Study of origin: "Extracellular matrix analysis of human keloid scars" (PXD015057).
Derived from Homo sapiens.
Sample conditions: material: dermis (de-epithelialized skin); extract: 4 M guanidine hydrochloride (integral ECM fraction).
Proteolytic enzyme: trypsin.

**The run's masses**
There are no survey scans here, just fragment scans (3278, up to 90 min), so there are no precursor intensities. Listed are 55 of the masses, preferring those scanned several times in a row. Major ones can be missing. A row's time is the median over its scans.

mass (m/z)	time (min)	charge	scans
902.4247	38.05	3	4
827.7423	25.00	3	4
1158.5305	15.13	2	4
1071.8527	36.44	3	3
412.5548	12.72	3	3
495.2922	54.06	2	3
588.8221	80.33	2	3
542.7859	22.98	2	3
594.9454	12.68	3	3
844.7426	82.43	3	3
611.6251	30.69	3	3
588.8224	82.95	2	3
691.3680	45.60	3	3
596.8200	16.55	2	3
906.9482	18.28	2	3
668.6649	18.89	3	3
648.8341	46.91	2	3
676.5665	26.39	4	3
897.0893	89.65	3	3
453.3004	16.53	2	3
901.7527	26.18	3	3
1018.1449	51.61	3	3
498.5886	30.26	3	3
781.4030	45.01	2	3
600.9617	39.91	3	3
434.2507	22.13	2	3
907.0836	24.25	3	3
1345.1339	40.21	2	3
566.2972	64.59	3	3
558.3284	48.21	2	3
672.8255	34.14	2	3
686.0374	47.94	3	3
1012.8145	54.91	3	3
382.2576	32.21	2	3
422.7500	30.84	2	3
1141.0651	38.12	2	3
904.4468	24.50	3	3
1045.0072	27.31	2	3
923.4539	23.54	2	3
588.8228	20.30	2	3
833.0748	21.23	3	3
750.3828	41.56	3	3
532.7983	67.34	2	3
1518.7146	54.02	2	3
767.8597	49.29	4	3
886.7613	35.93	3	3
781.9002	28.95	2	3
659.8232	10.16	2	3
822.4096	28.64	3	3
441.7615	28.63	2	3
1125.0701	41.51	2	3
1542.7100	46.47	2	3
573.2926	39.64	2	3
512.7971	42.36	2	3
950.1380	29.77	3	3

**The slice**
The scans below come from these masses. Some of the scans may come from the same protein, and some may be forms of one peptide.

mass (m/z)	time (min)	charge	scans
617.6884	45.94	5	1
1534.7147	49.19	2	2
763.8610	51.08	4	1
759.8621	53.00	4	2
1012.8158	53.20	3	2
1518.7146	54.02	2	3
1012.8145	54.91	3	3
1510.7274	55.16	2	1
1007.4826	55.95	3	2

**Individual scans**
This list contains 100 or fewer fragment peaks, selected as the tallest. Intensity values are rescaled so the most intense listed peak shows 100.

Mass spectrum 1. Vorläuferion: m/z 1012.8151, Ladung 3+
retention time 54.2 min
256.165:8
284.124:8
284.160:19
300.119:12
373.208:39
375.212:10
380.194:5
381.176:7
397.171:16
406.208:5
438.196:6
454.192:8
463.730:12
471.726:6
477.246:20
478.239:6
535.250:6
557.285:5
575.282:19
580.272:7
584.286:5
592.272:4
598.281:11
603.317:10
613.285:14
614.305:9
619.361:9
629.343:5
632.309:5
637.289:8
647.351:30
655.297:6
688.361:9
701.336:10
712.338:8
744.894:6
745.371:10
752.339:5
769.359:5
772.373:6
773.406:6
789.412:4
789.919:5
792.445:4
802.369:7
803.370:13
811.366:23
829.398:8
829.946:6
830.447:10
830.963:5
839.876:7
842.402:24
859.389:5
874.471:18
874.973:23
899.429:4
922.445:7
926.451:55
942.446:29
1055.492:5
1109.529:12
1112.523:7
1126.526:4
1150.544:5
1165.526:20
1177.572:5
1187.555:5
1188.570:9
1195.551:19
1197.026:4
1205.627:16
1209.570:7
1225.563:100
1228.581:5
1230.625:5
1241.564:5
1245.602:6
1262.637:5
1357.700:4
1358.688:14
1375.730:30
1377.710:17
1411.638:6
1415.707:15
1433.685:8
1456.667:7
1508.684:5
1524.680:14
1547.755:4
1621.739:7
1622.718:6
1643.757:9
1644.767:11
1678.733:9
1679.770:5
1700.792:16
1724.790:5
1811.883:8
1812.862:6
Labelled peaks: int(GEP) = 284.124; int(P(ox)GE) = 300.119; int(PGPQ) = 380.194; int(PP(ox)GE) = 397.171; int(PGPPG) = 406.208; int(P(ox)GEPG) = 454.192; y10++ = 463.730; int(PGPPGA) = 477.246; y5 = 557.285; int(PGPQGF) = 584.286; y13++ = 613.285; y6 = 614.305; b8-H2O = 629.343; b8 = 647.351; y7 = 701.336; y8 = 772.373; y17-H2O++ = 802.369; y17++ = 811.366; y9 = 829.398; y18++ = 839.876; y10 = 926.451; y11 = 1055.492; y12 = 1112.523; y25++ = 1195.551; y13 = 1225.563; b14 = 1230.625; b15 = 1358.688; y15 = 1411.638; b16 = 1415.707; y16 = 1524.680; y17 = 1621.739; y18 = 1678.733; b20 = 1811.883
Best hit: GLPGPPGAPGPQGFQGPP(ox)GEP(ox)GEPGASGPMGPR
Chance of being right: 70%
Source protein: Collagen alpha-1(I) chain (COL1A1, P02452), if the peptide is right

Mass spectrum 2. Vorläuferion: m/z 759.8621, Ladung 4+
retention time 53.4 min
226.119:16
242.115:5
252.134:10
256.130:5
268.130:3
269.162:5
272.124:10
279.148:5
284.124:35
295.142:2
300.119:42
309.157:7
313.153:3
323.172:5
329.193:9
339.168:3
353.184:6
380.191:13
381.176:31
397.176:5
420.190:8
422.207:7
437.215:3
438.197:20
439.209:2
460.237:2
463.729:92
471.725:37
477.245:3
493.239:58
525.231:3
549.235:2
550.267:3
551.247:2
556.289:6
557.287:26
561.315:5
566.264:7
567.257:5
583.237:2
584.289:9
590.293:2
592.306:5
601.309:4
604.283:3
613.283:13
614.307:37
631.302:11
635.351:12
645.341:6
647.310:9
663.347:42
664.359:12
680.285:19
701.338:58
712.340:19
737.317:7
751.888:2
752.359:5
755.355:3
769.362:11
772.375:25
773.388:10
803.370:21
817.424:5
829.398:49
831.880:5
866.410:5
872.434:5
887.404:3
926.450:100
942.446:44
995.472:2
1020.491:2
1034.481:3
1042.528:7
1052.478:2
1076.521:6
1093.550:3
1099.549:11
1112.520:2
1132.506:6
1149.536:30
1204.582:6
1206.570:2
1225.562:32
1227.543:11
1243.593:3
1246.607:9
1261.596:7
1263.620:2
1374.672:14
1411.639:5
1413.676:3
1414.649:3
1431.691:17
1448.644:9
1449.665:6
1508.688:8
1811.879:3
Labelled peaks: int(PQ) = 226.119; int(SGP) = 242.115; int(GPP) = 252.134; int(P(ox)GP) = 268.130; y5++ = 279.148; int(PGE) = 284.124; int(GEP(ox)) = 300.119; int(GPPG) = 309.157; int(PGAS) = 313.153; b4-H2O = 323.172; y3 = 329.193; int(PGPQ) = 380.191; int(PPGE) = 381.176; int(PGPQG) = 437.215; y4 = 460.237; y10++ = 463.729; int(PPGAPG) = 477.245; int(P(ox)GPPGA) = 493.239; int(P(ox)GEPGA) = 525.231; int(PPGEP(ox)G) = 551.247; y5 = 557.287; int(PGEP(ox)GE) = 583.237; b7 = 592.306; y13-H2O++ = 604.283; y13++ = 613.283; y6 = 614.307; a8 = 635.351; b8-H2O = 645.341; b8 = 663.347; y7 = 701.338; precursor-H2O++++ = 755.355; y8 = 772.375; y17++ = 803.370; b10 = 817.424; y9 = 829.398; y18++ = 831.880; y19-NH3++ = 887.404; y10 = 926.450; b12 = 1042.528; b13 = 1099.549; y12 = 1112.520; y13 = 1225.562; b14 = 1246.607; b15 = 1374.672; y15 = 1411.639; b16-H2O = 1413.676; b16-NH3 = 1414.649; b16 = 1431.691; y16 = 1508.688; b20 = 1811.879
Best hit: GLP(ox)GPPGAPGPQGFQGPPGEP(ox)GEPGASGPMGPR
Chance of being right: 50%
Alternatives: GLPGPP(ox)GAPGPQGFQGPPGEP(ox)GEPGASGPMGPR, 10%; GLP(ox)GPPGAPGPQGFQGPPGEPGEP(ox)GASGPMGPR, 10%
The peaks do not settle the modification site.
Source protein: Collagen alpha-1(I) chain (COL1A1, P02452), if the peptide is right

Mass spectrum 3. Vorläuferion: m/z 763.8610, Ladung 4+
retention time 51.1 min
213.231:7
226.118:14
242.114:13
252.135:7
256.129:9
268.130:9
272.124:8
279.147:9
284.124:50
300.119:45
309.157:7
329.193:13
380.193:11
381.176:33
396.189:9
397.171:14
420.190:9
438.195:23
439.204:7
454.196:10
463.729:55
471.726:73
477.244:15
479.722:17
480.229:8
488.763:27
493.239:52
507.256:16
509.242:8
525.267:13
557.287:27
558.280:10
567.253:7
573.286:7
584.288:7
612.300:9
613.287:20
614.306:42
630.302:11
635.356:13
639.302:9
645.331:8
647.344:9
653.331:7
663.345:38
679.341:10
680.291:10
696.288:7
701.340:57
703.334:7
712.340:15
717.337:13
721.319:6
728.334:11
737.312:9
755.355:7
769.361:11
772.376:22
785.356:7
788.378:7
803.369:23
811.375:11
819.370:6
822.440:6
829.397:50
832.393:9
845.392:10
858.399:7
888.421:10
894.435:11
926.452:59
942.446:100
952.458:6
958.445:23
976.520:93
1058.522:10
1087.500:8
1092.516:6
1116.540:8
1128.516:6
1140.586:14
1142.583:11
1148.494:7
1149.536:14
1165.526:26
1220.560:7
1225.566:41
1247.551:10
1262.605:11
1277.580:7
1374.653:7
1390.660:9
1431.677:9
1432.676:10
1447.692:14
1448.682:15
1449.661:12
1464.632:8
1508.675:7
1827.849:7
Labelled peaks: int(PGA) = 226.118; int(GAP(ox)) = 242.114; int(GPP) = 252.135; int(P(ox)GP) = 268.130; y5++ = 279.147; int(PGE) = 284.124; int(GEP(ox)) = 300.119; int(GPPG) = 309.157; y3 = 329.193; int(QGPP) = 380.193; int(PPGE) = 381.176; int(P(ox)GPQ) = 396.189; int(PGEP(ox)) = 397.171; int(PGEPG) = 438.195; y10++ = 471.726; int(P(ox)GPPGA) = 493.239; y5 = 557.287; y13++ = 613.287; y6 = 614.306; b8-H2O = 645.331; b8 = 663.345; y7 = 701.340; y8-NH3 = 755.355; y8 = 772.376; y17++ = 803.369; y9 = 829.397; y10 = 942.446; b12 = 1058.522; y12 = 1128.516; y13 = 1225.566; b14 = 1262.605; b15 = 1390.660; b16 = 1447.692; y16 = 1508.675; b20 = 1827.849
Best hit: GLP(ox)GPPGAP(ox)GPQGFQGPPGEPGEP(ox)GASGPMGPR
Chance of being right: 15%
Alternatives: GLPGPP(ox)GAP(ox)GPQGFQGPPGEPGEP(ox)GASGPMGPR, 15%
The peaks do not settle the modification site.
Source protein: Collagen alpha-1(I) chain (COL1A1, P02452), if the peptide is right

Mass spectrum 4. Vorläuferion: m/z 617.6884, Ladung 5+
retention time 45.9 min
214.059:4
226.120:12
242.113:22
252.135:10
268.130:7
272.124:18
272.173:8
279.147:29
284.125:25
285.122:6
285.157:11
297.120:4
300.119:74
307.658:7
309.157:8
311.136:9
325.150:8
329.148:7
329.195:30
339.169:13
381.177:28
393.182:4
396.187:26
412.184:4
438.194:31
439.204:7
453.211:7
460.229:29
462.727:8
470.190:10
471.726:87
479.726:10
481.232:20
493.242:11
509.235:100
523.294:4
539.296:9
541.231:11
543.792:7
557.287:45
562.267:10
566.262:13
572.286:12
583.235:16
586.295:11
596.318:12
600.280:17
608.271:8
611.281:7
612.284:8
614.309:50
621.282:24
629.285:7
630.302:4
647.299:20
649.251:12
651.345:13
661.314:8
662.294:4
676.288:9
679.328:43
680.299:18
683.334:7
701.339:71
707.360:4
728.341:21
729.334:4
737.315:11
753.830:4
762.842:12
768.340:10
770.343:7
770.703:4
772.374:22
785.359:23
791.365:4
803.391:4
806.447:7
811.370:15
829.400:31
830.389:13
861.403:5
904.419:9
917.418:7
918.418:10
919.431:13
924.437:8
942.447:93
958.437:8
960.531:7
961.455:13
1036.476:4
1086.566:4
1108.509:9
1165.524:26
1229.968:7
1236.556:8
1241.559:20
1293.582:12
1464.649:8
Labelled peaks: int(P(ox)GA) = 242.113; int(GPP) = 252.135; int(P(ox)GP) = 268.130; y2 = 272.173; y5++ = 279.147; int(PGE) = 284.125; int(GEP(ox)) = 300.119; y6++ = 307.658; int(GPPG) = 309.157; int(GPP(ox)G) = 325.150; int(P(ox)GAS) = 329.148; y3 = 329.195; int(PP(ox)GA) = 339.169; int(P(ox)GPP(ox)) = 381.177; int(P(ox)GPQ) = 396.187; int(P(ox)GAP(ox)G) = 412.184; int(P(ox)GPQG) = 453.211; y4 = 460.229; int(P(ox)GEP(ox)G) = 470.190; y10++ = 471.726; int(P(ox)GPP(ox)GA) = 509.235; y5 = 557.287; int(PGEP(ox)GE) = 583.235; int(P(ox)GPQGF) = 600.280; y13-H2O++ = 612.284; y6 = 614.309; y13++ = 621.282; y7-H2O = 683.334; y7 = 701.339; y16-H2O++ = 753.830; y16++ = 762.842; y8 = 772.374; y17++ = 811.370; y9 = 829.400; y10-H2O = 924.437; y10 = 942.447; y13 = 1241.559
Best hit: GLP(ox)GPP(ox)GAP(ox)GPQGFQGPPGEP(ox)GEP(ox)GASGPMGPR
Chance of being right: 30%
Source protein: Collagen alpha-1(I) chain (COL1A1, P02452), if the peptide is right

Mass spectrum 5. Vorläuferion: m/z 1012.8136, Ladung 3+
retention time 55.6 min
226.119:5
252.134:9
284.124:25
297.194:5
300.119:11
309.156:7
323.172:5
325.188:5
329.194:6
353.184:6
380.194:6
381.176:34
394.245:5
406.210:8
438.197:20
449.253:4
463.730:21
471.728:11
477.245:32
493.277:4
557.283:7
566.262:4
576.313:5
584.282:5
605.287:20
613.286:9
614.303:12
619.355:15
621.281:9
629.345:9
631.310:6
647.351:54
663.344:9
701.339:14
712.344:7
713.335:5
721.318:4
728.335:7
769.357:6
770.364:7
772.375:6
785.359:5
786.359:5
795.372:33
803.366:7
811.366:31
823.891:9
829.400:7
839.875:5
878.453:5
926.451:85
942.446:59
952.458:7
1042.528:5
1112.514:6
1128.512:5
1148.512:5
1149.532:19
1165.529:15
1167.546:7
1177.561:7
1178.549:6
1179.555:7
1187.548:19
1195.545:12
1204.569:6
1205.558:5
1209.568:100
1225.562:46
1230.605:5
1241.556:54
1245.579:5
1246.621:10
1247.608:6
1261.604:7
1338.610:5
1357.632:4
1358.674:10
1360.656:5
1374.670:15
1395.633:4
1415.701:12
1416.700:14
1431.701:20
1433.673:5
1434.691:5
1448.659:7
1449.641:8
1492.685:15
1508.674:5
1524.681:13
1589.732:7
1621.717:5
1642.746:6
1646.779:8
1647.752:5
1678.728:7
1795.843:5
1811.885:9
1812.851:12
Labelled peaks: int(PGA) = 226.119; int(PGP) = 252.134; int(GEP) = 284.124; a4 = 297.194; int(P(ox)GE) = 300.119; int(GPPG) = 309.156; int(PPGA) = 323.172; b4 = 325.188; y3 = 329.194; int(PGEP) = 381.176; int(PGPPG) = 406.210; int(PGEPG) = 438.197; y10++ = 463.730; int(PGPPGA) = 477.245; y5 = 557.283; b7 = 576.313; y13++ = 605.287; y6 = 614.303; a8 = 619.355; b8-H2O = 629.345; b8 = 647.351; y7 = 701.339; y8 = 772.375; y17++ = 803.366; y9 = 829.400; y10 = 926.451; b12 = 1042.528; y12 = 1112.514; y25++ = 1195.545; y13 = 1209.568; b14 = 1246.621; y14 = 1338.610; b15 = 1374.670; y15 = 1395.633; b16 = 1431.701; y31++ = 1433.673; y16 = 1508.674
Best hit: GLPGPPGAP(ox)GPQGFQGPP(ox)GEPGEPGASGPMGPR
Chance of being right: 55%
Alternatives: GLPGPPGAP(ox)GPQGFQGP(ox)PGEPGEPGASGPMGPR, 10%
The peaks do not settle the modification site.
Source protein: Collagen alpha-1(I) chain (COL1A1, P02452), if the peptide is right

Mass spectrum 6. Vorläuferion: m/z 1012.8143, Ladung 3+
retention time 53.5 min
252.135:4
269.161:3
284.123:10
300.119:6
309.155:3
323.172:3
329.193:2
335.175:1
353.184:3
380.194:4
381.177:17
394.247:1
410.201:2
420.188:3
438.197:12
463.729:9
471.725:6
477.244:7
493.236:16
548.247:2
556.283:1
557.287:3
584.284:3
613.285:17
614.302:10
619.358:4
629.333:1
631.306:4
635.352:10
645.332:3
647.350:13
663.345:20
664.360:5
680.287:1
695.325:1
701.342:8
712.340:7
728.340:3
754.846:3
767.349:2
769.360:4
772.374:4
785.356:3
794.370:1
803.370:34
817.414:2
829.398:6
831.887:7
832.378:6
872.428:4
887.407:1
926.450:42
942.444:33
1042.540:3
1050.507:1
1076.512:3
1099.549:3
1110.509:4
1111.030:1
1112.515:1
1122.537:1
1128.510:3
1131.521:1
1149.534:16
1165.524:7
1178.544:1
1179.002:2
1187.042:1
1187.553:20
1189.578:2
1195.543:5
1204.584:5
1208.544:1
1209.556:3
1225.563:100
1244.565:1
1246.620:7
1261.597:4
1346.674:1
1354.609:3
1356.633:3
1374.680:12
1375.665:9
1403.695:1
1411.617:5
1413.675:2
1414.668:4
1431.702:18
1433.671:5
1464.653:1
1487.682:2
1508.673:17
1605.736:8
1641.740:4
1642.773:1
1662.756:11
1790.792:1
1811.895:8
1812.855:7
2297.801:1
Labelled peaks: int(GPP) = 252.135; int(PGE) = 284.123; int(GEP(ox)) = 300.119; int(GPPG) = 309.155; b4-H2O = 323.172; y3 = 329.193; int(PGPQ) = 380.194; int(PPGE) = 381.177; y10++ = 463.729; int(PPGAPG) = 477.244; y12-NH3++ = 548.247; y5 = 557.287; int(PGPQGF) = 584.284; y13++ = 613.285; y6 = 614.302; a8 = 635.352; b8-H2O = 645.332; b8 = 663.345; y7 = 701.342; y16++ = 754.846; y8 = 772.374; y17-H2O++ = 794.370; y17++ = 803.370; b10 = 817.414; y9 = 829.398; y18++ = 831.887; y19-NH3++ = 887.407; y10 = 926.450; b12 = 1042.540; b13 = 1099.549; y23++ = 1110.509; y12 = 1112.515; y25-H2O++ = 1178.544; y25++ = 1187.553; y13-NH3 = 1208.544; y13 = 1225.563; b14 = 1246.620; y14 = 1354.609; b15 = 1374.680; y15 = 1411.617; b16-H2O = 1413.675; b16-NH3 = 1414.668; b16 = 1431.702; y31++ = 1433.671; y16 = 1508.673; y17 = 1605.736; y18 = 1662.756; y19 = 1790.792; b20 = 1811.895
Best hit: GLP(ox)GPPGAPGPQGFQGPPGEP(ox)GEPGASGPMGPR
Chance of being right: 45%
Alternatives: GLPGPP(ox)GAPGPQGFQGPPGEP(ox)GEPGASGPMGPR, 15%; GLPGPPGAP(ox)GPQGFQGPPGEP(ox)GEPGASGPMGPR, 5%; GLP(ox)GPPGAPGPQGFQGPPGEPGEP(ox)GASGPMGPR, 5%
The peaks do not settle the modification site.
Source protein: Collagen alpha-1(I) chain (COL1A1, P02452), if the peptide is right

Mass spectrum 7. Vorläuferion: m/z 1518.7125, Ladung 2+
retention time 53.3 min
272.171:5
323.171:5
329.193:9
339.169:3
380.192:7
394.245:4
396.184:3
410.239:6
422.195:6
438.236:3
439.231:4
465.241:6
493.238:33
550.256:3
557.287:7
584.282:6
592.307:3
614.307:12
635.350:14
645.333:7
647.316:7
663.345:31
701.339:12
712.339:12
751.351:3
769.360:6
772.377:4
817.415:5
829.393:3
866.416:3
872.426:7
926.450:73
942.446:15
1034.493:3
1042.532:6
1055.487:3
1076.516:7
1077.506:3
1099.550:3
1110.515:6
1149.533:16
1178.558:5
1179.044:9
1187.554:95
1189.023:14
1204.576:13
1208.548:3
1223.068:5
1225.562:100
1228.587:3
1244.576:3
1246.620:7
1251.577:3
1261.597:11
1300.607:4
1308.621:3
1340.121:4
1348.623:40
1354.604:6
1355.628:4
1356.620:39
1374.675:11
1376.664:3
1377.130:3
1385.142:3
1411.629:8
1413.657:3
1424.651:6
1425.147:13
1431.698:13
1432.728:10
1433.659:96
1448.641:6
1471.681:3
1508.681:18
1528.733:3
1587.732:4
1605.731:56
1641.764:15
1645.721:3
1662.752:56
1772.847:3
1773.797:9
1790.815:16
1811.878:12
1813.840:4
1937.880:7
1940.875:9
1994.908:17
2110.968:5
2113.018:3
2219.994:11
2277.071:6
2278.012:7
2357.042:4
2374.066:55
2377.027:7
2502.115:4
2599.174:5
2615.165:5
Labelled peaks: y2 = 272.171; b4-H2O = 323.171; y3 = 329.193; int(PGPQ) = 380.192; a5 = 410.239; b5 = 438.236; int(P(ox)GPPGA) = 493.238; y5 = 557.287; int(PGPQGF) = 584.282; b7 = 592.307; y6 = 614.307; a8 = 635.350; b8-H2O = 645.333; b8 = 663.345; y7 = 701.339; y8 = 772.377; b10 = 817.415; y9 = 829.393; y10 = 926.450; b12 = 1042.532; y11 = 1055.487; b13 = 1099.550; y23++ = 1110.515; y25-H2O++ = 1178.558; y25-NH3++ = 1179.044; y25++ = 1187.554; y13-NH3 = 1208.548; y26++ = 1223.068; y13 = 1225.562; b14 = 1246.620; y27++ = 1251.577; y29-NH3++ = 1340.121; y29++ = 1348.623; y14 = 1354.604; b15 = 1374.675; y30++ = 1377.130; y15 = 1411.629; y31-H2O++ = 1424.651; y31-NH3++ = 1425.147; b16 = 1431.698; y31++ = 1433.659; y16 = 1508.681; b17 = 1528.733; y17-H2O = 1587.732; y17 = 1605.731; y18-NH3 = 1645.721; y18 = 1662.752; y19-NH3 = 1773.797; y19 = 1790.815; b20 = 1811.878; y20 = 1937.880; y21 = 1994.908; b23 = 2110.968; y23 = 2219.994; y25-NH3 = 2357.042; y25 = 2374.066; y27 = 2502.115; y28 = 2599.174
Best hit: GLP(ox)GPPGAPGPQGFQGPPGEP(ox)GEPGASGPMGPR
Chance of being right: 70%
Source protein: Collagen alpha-1(I) chain (COL1A1, P02452), if the peptide is right

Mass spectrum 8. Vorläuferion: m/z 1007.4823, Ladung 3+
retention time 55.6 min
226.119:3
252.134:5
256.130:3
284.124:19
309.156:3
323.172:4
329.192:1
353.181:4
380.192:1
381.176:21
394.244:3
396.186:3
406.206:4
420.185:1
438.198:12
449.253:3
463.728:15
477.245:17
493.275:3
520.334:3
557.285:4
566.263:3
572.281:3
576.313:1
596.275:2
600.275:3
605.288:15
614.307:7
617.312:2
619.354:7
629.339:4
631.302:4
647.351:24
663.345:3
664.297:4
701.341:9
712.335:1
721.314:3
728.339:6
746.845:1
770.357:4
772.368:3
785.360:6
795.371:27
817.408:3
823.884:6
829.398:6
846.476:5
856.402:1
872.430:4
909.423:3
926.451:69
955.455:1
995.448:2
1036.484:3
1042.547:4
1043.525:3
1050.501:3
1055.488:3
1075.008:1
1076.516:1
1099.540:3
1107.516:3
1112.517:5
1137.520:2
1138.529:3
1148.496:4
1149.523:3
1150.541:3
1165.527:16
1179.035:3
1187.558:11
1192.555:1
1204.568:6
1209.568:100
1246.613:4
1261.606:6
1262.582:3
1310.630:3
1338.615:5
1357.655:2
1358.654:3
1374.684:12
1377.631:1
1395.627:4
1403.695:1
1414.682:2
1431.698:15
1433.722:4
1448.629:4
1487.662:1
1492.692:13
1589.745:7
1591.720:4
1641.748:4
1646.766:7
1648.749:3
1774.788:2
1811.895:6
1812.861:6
Labelled peaks: int(PQ) = 226.119; int(PGP) = 252.134; int(PGE) = 284.124; int(GPPG) = 309.156; int(PPGA) = 323.172; y3 = 329.192; int(QGPP) = 380.192; int(PPGE) = 381.176; int(P(ox)GPQ) = 396.186; int(PGPPG) = 406.206; int(PGEPG) = 438.198; y10++ = 463.728; int(PGPPGA) = 477.245; y5 = 557.285; b7 = 576.313; y13-H2O++ = 596.275; int(P(ox)GPQGF) = 600.275; y13++ = 605.288; y6 = 614.307; a8 = 619.354; b8-H2O = 629.339; b8 = 647.351; y7 = 701.341; y16++ = 746.845; y8 = 772.368; y17++ = 795.371; b10 = 817.408; y18++ = 823.884; y9 = 829.398; y10-NH3 = 909.423; y10 = 926.451; b12 = 1042.547; y11 = 1055.488; b13 = 1099.540; y12 = 1112.517; y25-NH3++ = 1179.035; y25++ = 1187.558; y13-NH3 = 1192.555; y13 = 1209.568; b14 = 1246.613; y14 = 1338.615; b15-NH3 = 1357.655; b15-NH3 isotope = 1358.654; b15 = 1374.684; y15-H2O = 1377.631; y15 = 1395.627; b16-NH3 = 1414.682; b16 = 1431.698; y16 = 1492.692; y17 = 1589.745; y18 = 1646.766; y19 = 1774.788; b20 = 1811.895
Best hit: GLPGPPGAP(ox)GPQGFQGPPGEPGEPGASGPMGPR
Chance of being right: 70%
Source protein: Collagen alpha-1(I) chain (COL1A1, P02452), if the peptide is right

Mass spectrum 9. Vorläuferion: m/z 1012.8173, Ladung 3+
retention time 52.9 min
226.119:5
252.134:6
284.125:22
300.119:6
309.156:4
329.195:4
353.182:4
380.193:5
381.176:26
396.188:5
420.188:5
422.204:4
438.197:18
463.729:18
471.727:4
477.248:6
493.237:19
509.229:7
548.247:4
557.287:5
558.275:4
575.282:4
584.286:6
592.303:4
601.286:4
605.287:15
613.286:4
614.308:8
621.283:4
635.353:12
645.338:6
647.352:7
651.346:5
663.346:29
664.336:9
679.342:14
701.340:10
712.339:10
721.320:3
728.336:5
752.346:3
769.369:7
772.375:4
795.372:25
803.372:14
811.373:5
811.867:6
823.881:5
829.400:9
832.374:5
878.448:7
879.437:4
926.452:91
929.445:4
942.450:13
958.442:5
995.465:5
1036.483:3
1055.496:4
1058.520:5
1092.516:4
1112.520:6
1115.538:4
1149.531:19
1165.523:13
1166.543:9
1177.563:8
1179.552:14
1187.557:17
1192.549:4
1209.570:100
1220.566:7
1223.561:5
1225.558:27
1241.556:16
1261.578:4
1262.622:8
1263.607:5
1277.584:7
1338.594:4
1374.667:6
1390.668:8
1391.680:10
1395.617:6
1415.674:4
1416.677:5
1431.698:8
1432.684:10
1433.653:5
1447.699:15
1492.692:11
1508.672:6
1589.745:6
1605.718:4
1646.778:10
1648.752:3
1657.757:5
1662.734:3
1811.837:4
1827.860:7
Labelled peaks: int(PQ) = 226.119; int(GPP) = 252.134; int(PGE) = 284.125; int(GPPG) = 309.156; y3 = 329.195; int(QGPP) = 380.193; int(PPGE) = 381.176; int(P(ox)GPQ) = 396.188; int(P(ox)GPPG) = 422.204; int(PGEPG) = 438.197; y10++ = 463.729; int(P(ox)GPPGA) = 493.237; y12-NH3++ = 548.247; y5 = 557.287; b7 = 592.303; y13++ = 605.287; y6 = 614.308; a8 = 635.353; b8-H2O = 645.338; b8 = 663.346; y7 = 701.340; y8 = 772.375; y17++ = 795.372; y9-H2O = 811.373; y18++ = 823.881; y9 = 829.400; y10 = 926.452; y11 = 1055.496; b12 = 1058.520; y12 = 1112.520; b13 = 1115.538; y25++ = 1187.557; y13-NH3 = 1192.549; y13 = 1209.570; b14 = 1262.622; y14 = 1338.594; b15 = 1390.668; b15 isotope = 1391.680; y15 = 1395.617; y31++ = 1433.653; b16 = 1447.699; y16 = 1492.692; y17 = 1589.745; y18 = 1646.778; b20 = 1827.860
Best hit: GLP(ox)GPPGAP(ox)GPQGFQGPPGEPGEPGASGPMGPR
Chance of being right: 35%
Alternatives: GLPGPP(ox)GAP(ox)GPQGFQGPPGEPGEPGASGPMGPR, 35%
The peaks do not settle the modification site.
Source protein: Collagen alpha-1(I) chain (COL1A1, P02452), if the peptide is right

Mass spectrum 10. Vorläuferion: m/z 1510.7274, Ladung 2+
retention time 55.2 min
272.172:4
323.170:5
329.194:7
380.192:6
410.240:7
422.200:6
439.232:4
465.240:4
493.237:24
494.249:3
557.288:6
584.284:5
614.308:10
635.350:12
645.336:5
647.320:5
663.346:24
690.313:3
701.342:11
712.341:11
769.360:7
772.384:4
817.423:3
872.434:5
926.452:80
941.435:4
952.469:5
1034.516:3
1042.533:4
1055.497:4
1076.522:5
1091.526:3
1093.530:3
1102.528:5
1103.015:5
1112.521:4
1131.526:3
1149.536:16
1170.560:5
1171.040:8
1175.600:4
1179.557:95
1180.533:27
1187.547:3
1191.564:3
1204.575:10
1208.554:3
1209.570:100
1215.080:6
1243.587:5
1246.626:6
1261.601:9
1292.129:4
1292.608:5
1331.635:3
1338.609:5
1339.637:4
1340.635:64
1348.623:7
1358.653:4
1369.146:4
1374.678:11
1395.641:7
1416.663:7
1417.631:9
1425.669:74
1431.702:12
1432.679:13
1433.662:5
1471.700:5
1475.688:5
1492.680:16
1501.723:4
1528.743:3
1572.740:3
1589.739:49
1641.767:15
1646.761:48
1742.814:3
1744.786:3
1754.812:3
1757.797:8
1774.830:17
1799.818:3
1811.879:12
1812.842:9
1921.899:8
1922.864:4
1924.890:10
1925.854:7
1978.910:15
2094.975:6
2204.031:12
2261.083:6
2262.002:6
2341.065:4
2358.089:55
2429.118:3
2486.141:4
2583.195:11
Labelled peaks: y2 = 272.172; b4-H2O = 323.170; y3 = 329.194; int(PGPQ) = 380.192; int(P(ox)GPPGA) = 493.237; y5 = 557.288; int(PGPQGF) = 584.284; y6 = 614.308; a8 = 635.350; b8-H2O = 645.336; b8 = 663.346; y7 = 701.342; y8 = 772.384; b10 = 817.423; y10 = 926.452; b12 = 1042.533; y11 = 1055.497; y23++ = 1102.528; y12 = 1112.521; y25-H2O++ = 1170.560; y25-NH3++ = 1171.040; y25++ = 1179.557; y13-H2O = 1191.564; y13 = 1209.570; y26++ = 1215.080; y27++ = 1243.587; b14 = 1246.626; y28++ = 1292.129; y29-H2O++ = 1331.635; y14 = 1338.609; y29++ = 1340.635; y30++ = 1369.146; b15 = 1374.678; y15 = 1395.641; y31-H2O++ = 1416.663; y31++ = 1425.669; b16 = 1431.702; y16-NH3 = 1475.688; y16 = 1492.680; precursor-H2O++ = 1501.723; b17 = 1528.743; y17-NH3 = 1572.740; y17 = 1589.739; y18 = 1646.761; y19-NH3 = 1757.797; y19 = 1774.830; b20 = 1811.879; y20 = 1921.899; y21 = 1978.910; b23 = 2094.975; y23 = 2204.031; y24 = 2261.083; y25-NH3 = 2341.065; y25 = 2358.089; y26 = 2429.118; y27 = 2486.141; y28 = 2583.195
Best hit: GLP(ox)GPPGAPGPQGFQGPPGEPGEPGASGPMGPR
Chance of being right: 90%
Source protein: Collagen alpha-1(I) chain (COL1A1, P02452)

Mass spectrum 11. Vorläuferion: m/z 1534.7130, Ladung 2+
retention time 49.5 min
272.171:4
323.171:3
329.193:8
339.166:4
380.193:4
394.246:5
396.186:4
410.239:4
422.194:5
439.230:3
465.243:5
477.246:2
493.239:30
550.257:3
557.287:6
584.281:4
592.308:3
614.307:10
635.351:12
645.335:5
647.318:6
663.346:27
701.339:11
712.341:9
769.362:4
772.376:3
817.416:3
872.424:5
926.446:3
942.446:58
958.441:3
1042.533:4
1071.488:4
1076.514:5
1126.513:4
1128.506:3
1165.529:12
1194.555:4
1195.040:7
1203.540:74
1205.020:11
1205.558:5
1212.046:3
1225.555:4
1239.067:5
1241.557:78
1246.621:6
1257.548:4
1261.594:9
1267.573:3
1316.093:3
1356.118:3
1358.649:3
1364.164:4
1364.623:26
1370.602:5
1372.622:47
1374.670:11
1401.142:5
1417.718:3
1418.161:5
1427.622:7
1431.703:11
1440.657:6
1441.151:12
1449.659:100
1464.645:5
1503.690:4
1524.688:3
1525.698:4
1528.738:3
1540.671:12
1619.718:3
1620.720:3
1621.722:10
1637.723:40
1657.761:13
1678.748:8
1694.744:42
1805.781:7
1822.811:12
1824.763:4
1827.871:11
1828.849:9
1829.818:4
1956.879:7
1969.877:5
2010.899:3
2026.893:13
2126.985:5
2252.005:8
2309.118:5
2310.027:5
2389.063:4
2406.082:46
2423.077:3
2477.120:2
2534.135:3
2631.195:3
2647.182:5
Relative to scan 10, this peptide measures about 47.97 Da heavier. Shared peaks include that scan's b15, b16, y2, y3, y5, y6, y7 and y8. Moved by the same mass: scan 10's y16 to 1540.671, y17 to 1637.723, y18 to 1694.744, y19 to 1822.811, y20 to 1969.877.
Labelled peaks: y2 = 272.171; b4-H2O = 323.171; y3 = 329.193; int(PGPQ) = 380.193; int(QGPP(ox)) = 396.186; int(PPGAPG) = 477.246; int(P(ox)GPPGA) = 493.239; y5 = 557.287; int(PGPQGF) = 584.281; b7 = 592.308; y6 = 614.307; a8 = 635.351; b8-H2O = 645.335; b8 = 663.346; y7 = 701.339; y8 = 772.376; b10 = 817.416; y10 = 942.446; b12 = 1042.533; y11 = 1071.488; y23++ = 1126.513; y12 = 1128.506; y25-NH3++ = 1195.040; y25++ = 1203.540; y26++ = 1239.067; y13 = 1241.557; b14 = 1246.621; y27++ = 1267.573; y28++ = 1316.093; y29-NH3++ = 1356.118; y29++ = 1364.623; y14 = 1370.602; b15 = 1374.670; y15 = 1427.622; b16 = 1431.703; y31-H2O++ = 1440.657; y31-NH3++ = 1441.151; y31++ = 1449.659; precursor-H2O++ = 1525.698; y16 = 1540.671; y17-H2O = 1619.718; y17-H2O isotope = 1620.720; y17 = 1637.723; y18 = 1694.744; y19-NH3 = 1805.781; y19 = 1822.811; b20 = 1827.871; y20 = 1969.877; y21 = 2026.893; b23 = 2126.985; y23 = 2252.005; y25-NH3 = 2389.063; y25 = 2406.082; y26 = 2477.120; y27 = 2534.135; y28 = 2631.195
Best hit: GLP(ox)GPPGAPGPQGFQGPP(ox)GEP(ox)GEP(ox)GASGPMGPR
Chance of being right: 60%
Alternatives: GLPGPP(ox)GAPGPQGFQGPP(ox)GEP(ox)GEP(ox)GASGPMGPR, 10%
The peaks do not settle the modification site.
Source protein: Collagen alpha-1(I) chain (COL1A1, P02452), if the peptide is right

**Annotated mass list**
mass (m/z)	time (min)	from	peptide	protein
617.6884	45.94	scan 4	GLP(ox)GPP(ox)GAP(ox)GPQGFQGPPGEP(ox)GEP(ox)GASGPMGPR (only a guess)	COL1A1, if the peptide is right
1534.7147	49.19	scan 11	GLP(ox)GPPGAPGPQGFQGPP(ox)GEP(ox)GEP(ox)GASGPMGPR (uncertain)	COL1A1, if the peptide is right
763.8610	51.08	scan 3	GLP(ox)GPPGAP(ox)GPQGFQGPPGEPGEP(ox)GASGPMGPR (only a guess)	COL1A1, if the peptide is right
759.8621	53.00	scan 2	GLP(ox)GPPGAPGPQGFQGPPGEP(ox)GEPGASGPMGPR (uncertain)	COL1A1, if the peptide is right
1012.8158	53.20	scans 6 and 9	GLP(ox)GPPGAPGPQGFQGPPGEP(ox)GEPGASGPMGPR (only a guess)	COL1A1, if the peptide is right
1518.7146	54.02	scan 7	GLP(ox)GPPGAPGPQGFQGPPGEP(ox)GEPGASGPMGPR (uncertain)	COL1A1, if the peptide is right
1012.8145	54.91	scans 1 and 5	GLPGPPGAPGPQGFQGPP(ox)GEP(ox)GEPGASGPMGPR (uncertain)	COL1A1, if the peptide is right
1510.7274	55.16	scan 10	GLP(ox)GPPGAPGPQGFQGPPGEPGEPGASGPMGPR	COL1A1
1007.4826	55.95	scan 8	GLPGPPGAP(ox)GPQGFQGPPGEPGEPGASGPMGPR (uncertain)	COL1A1, if the peptide is right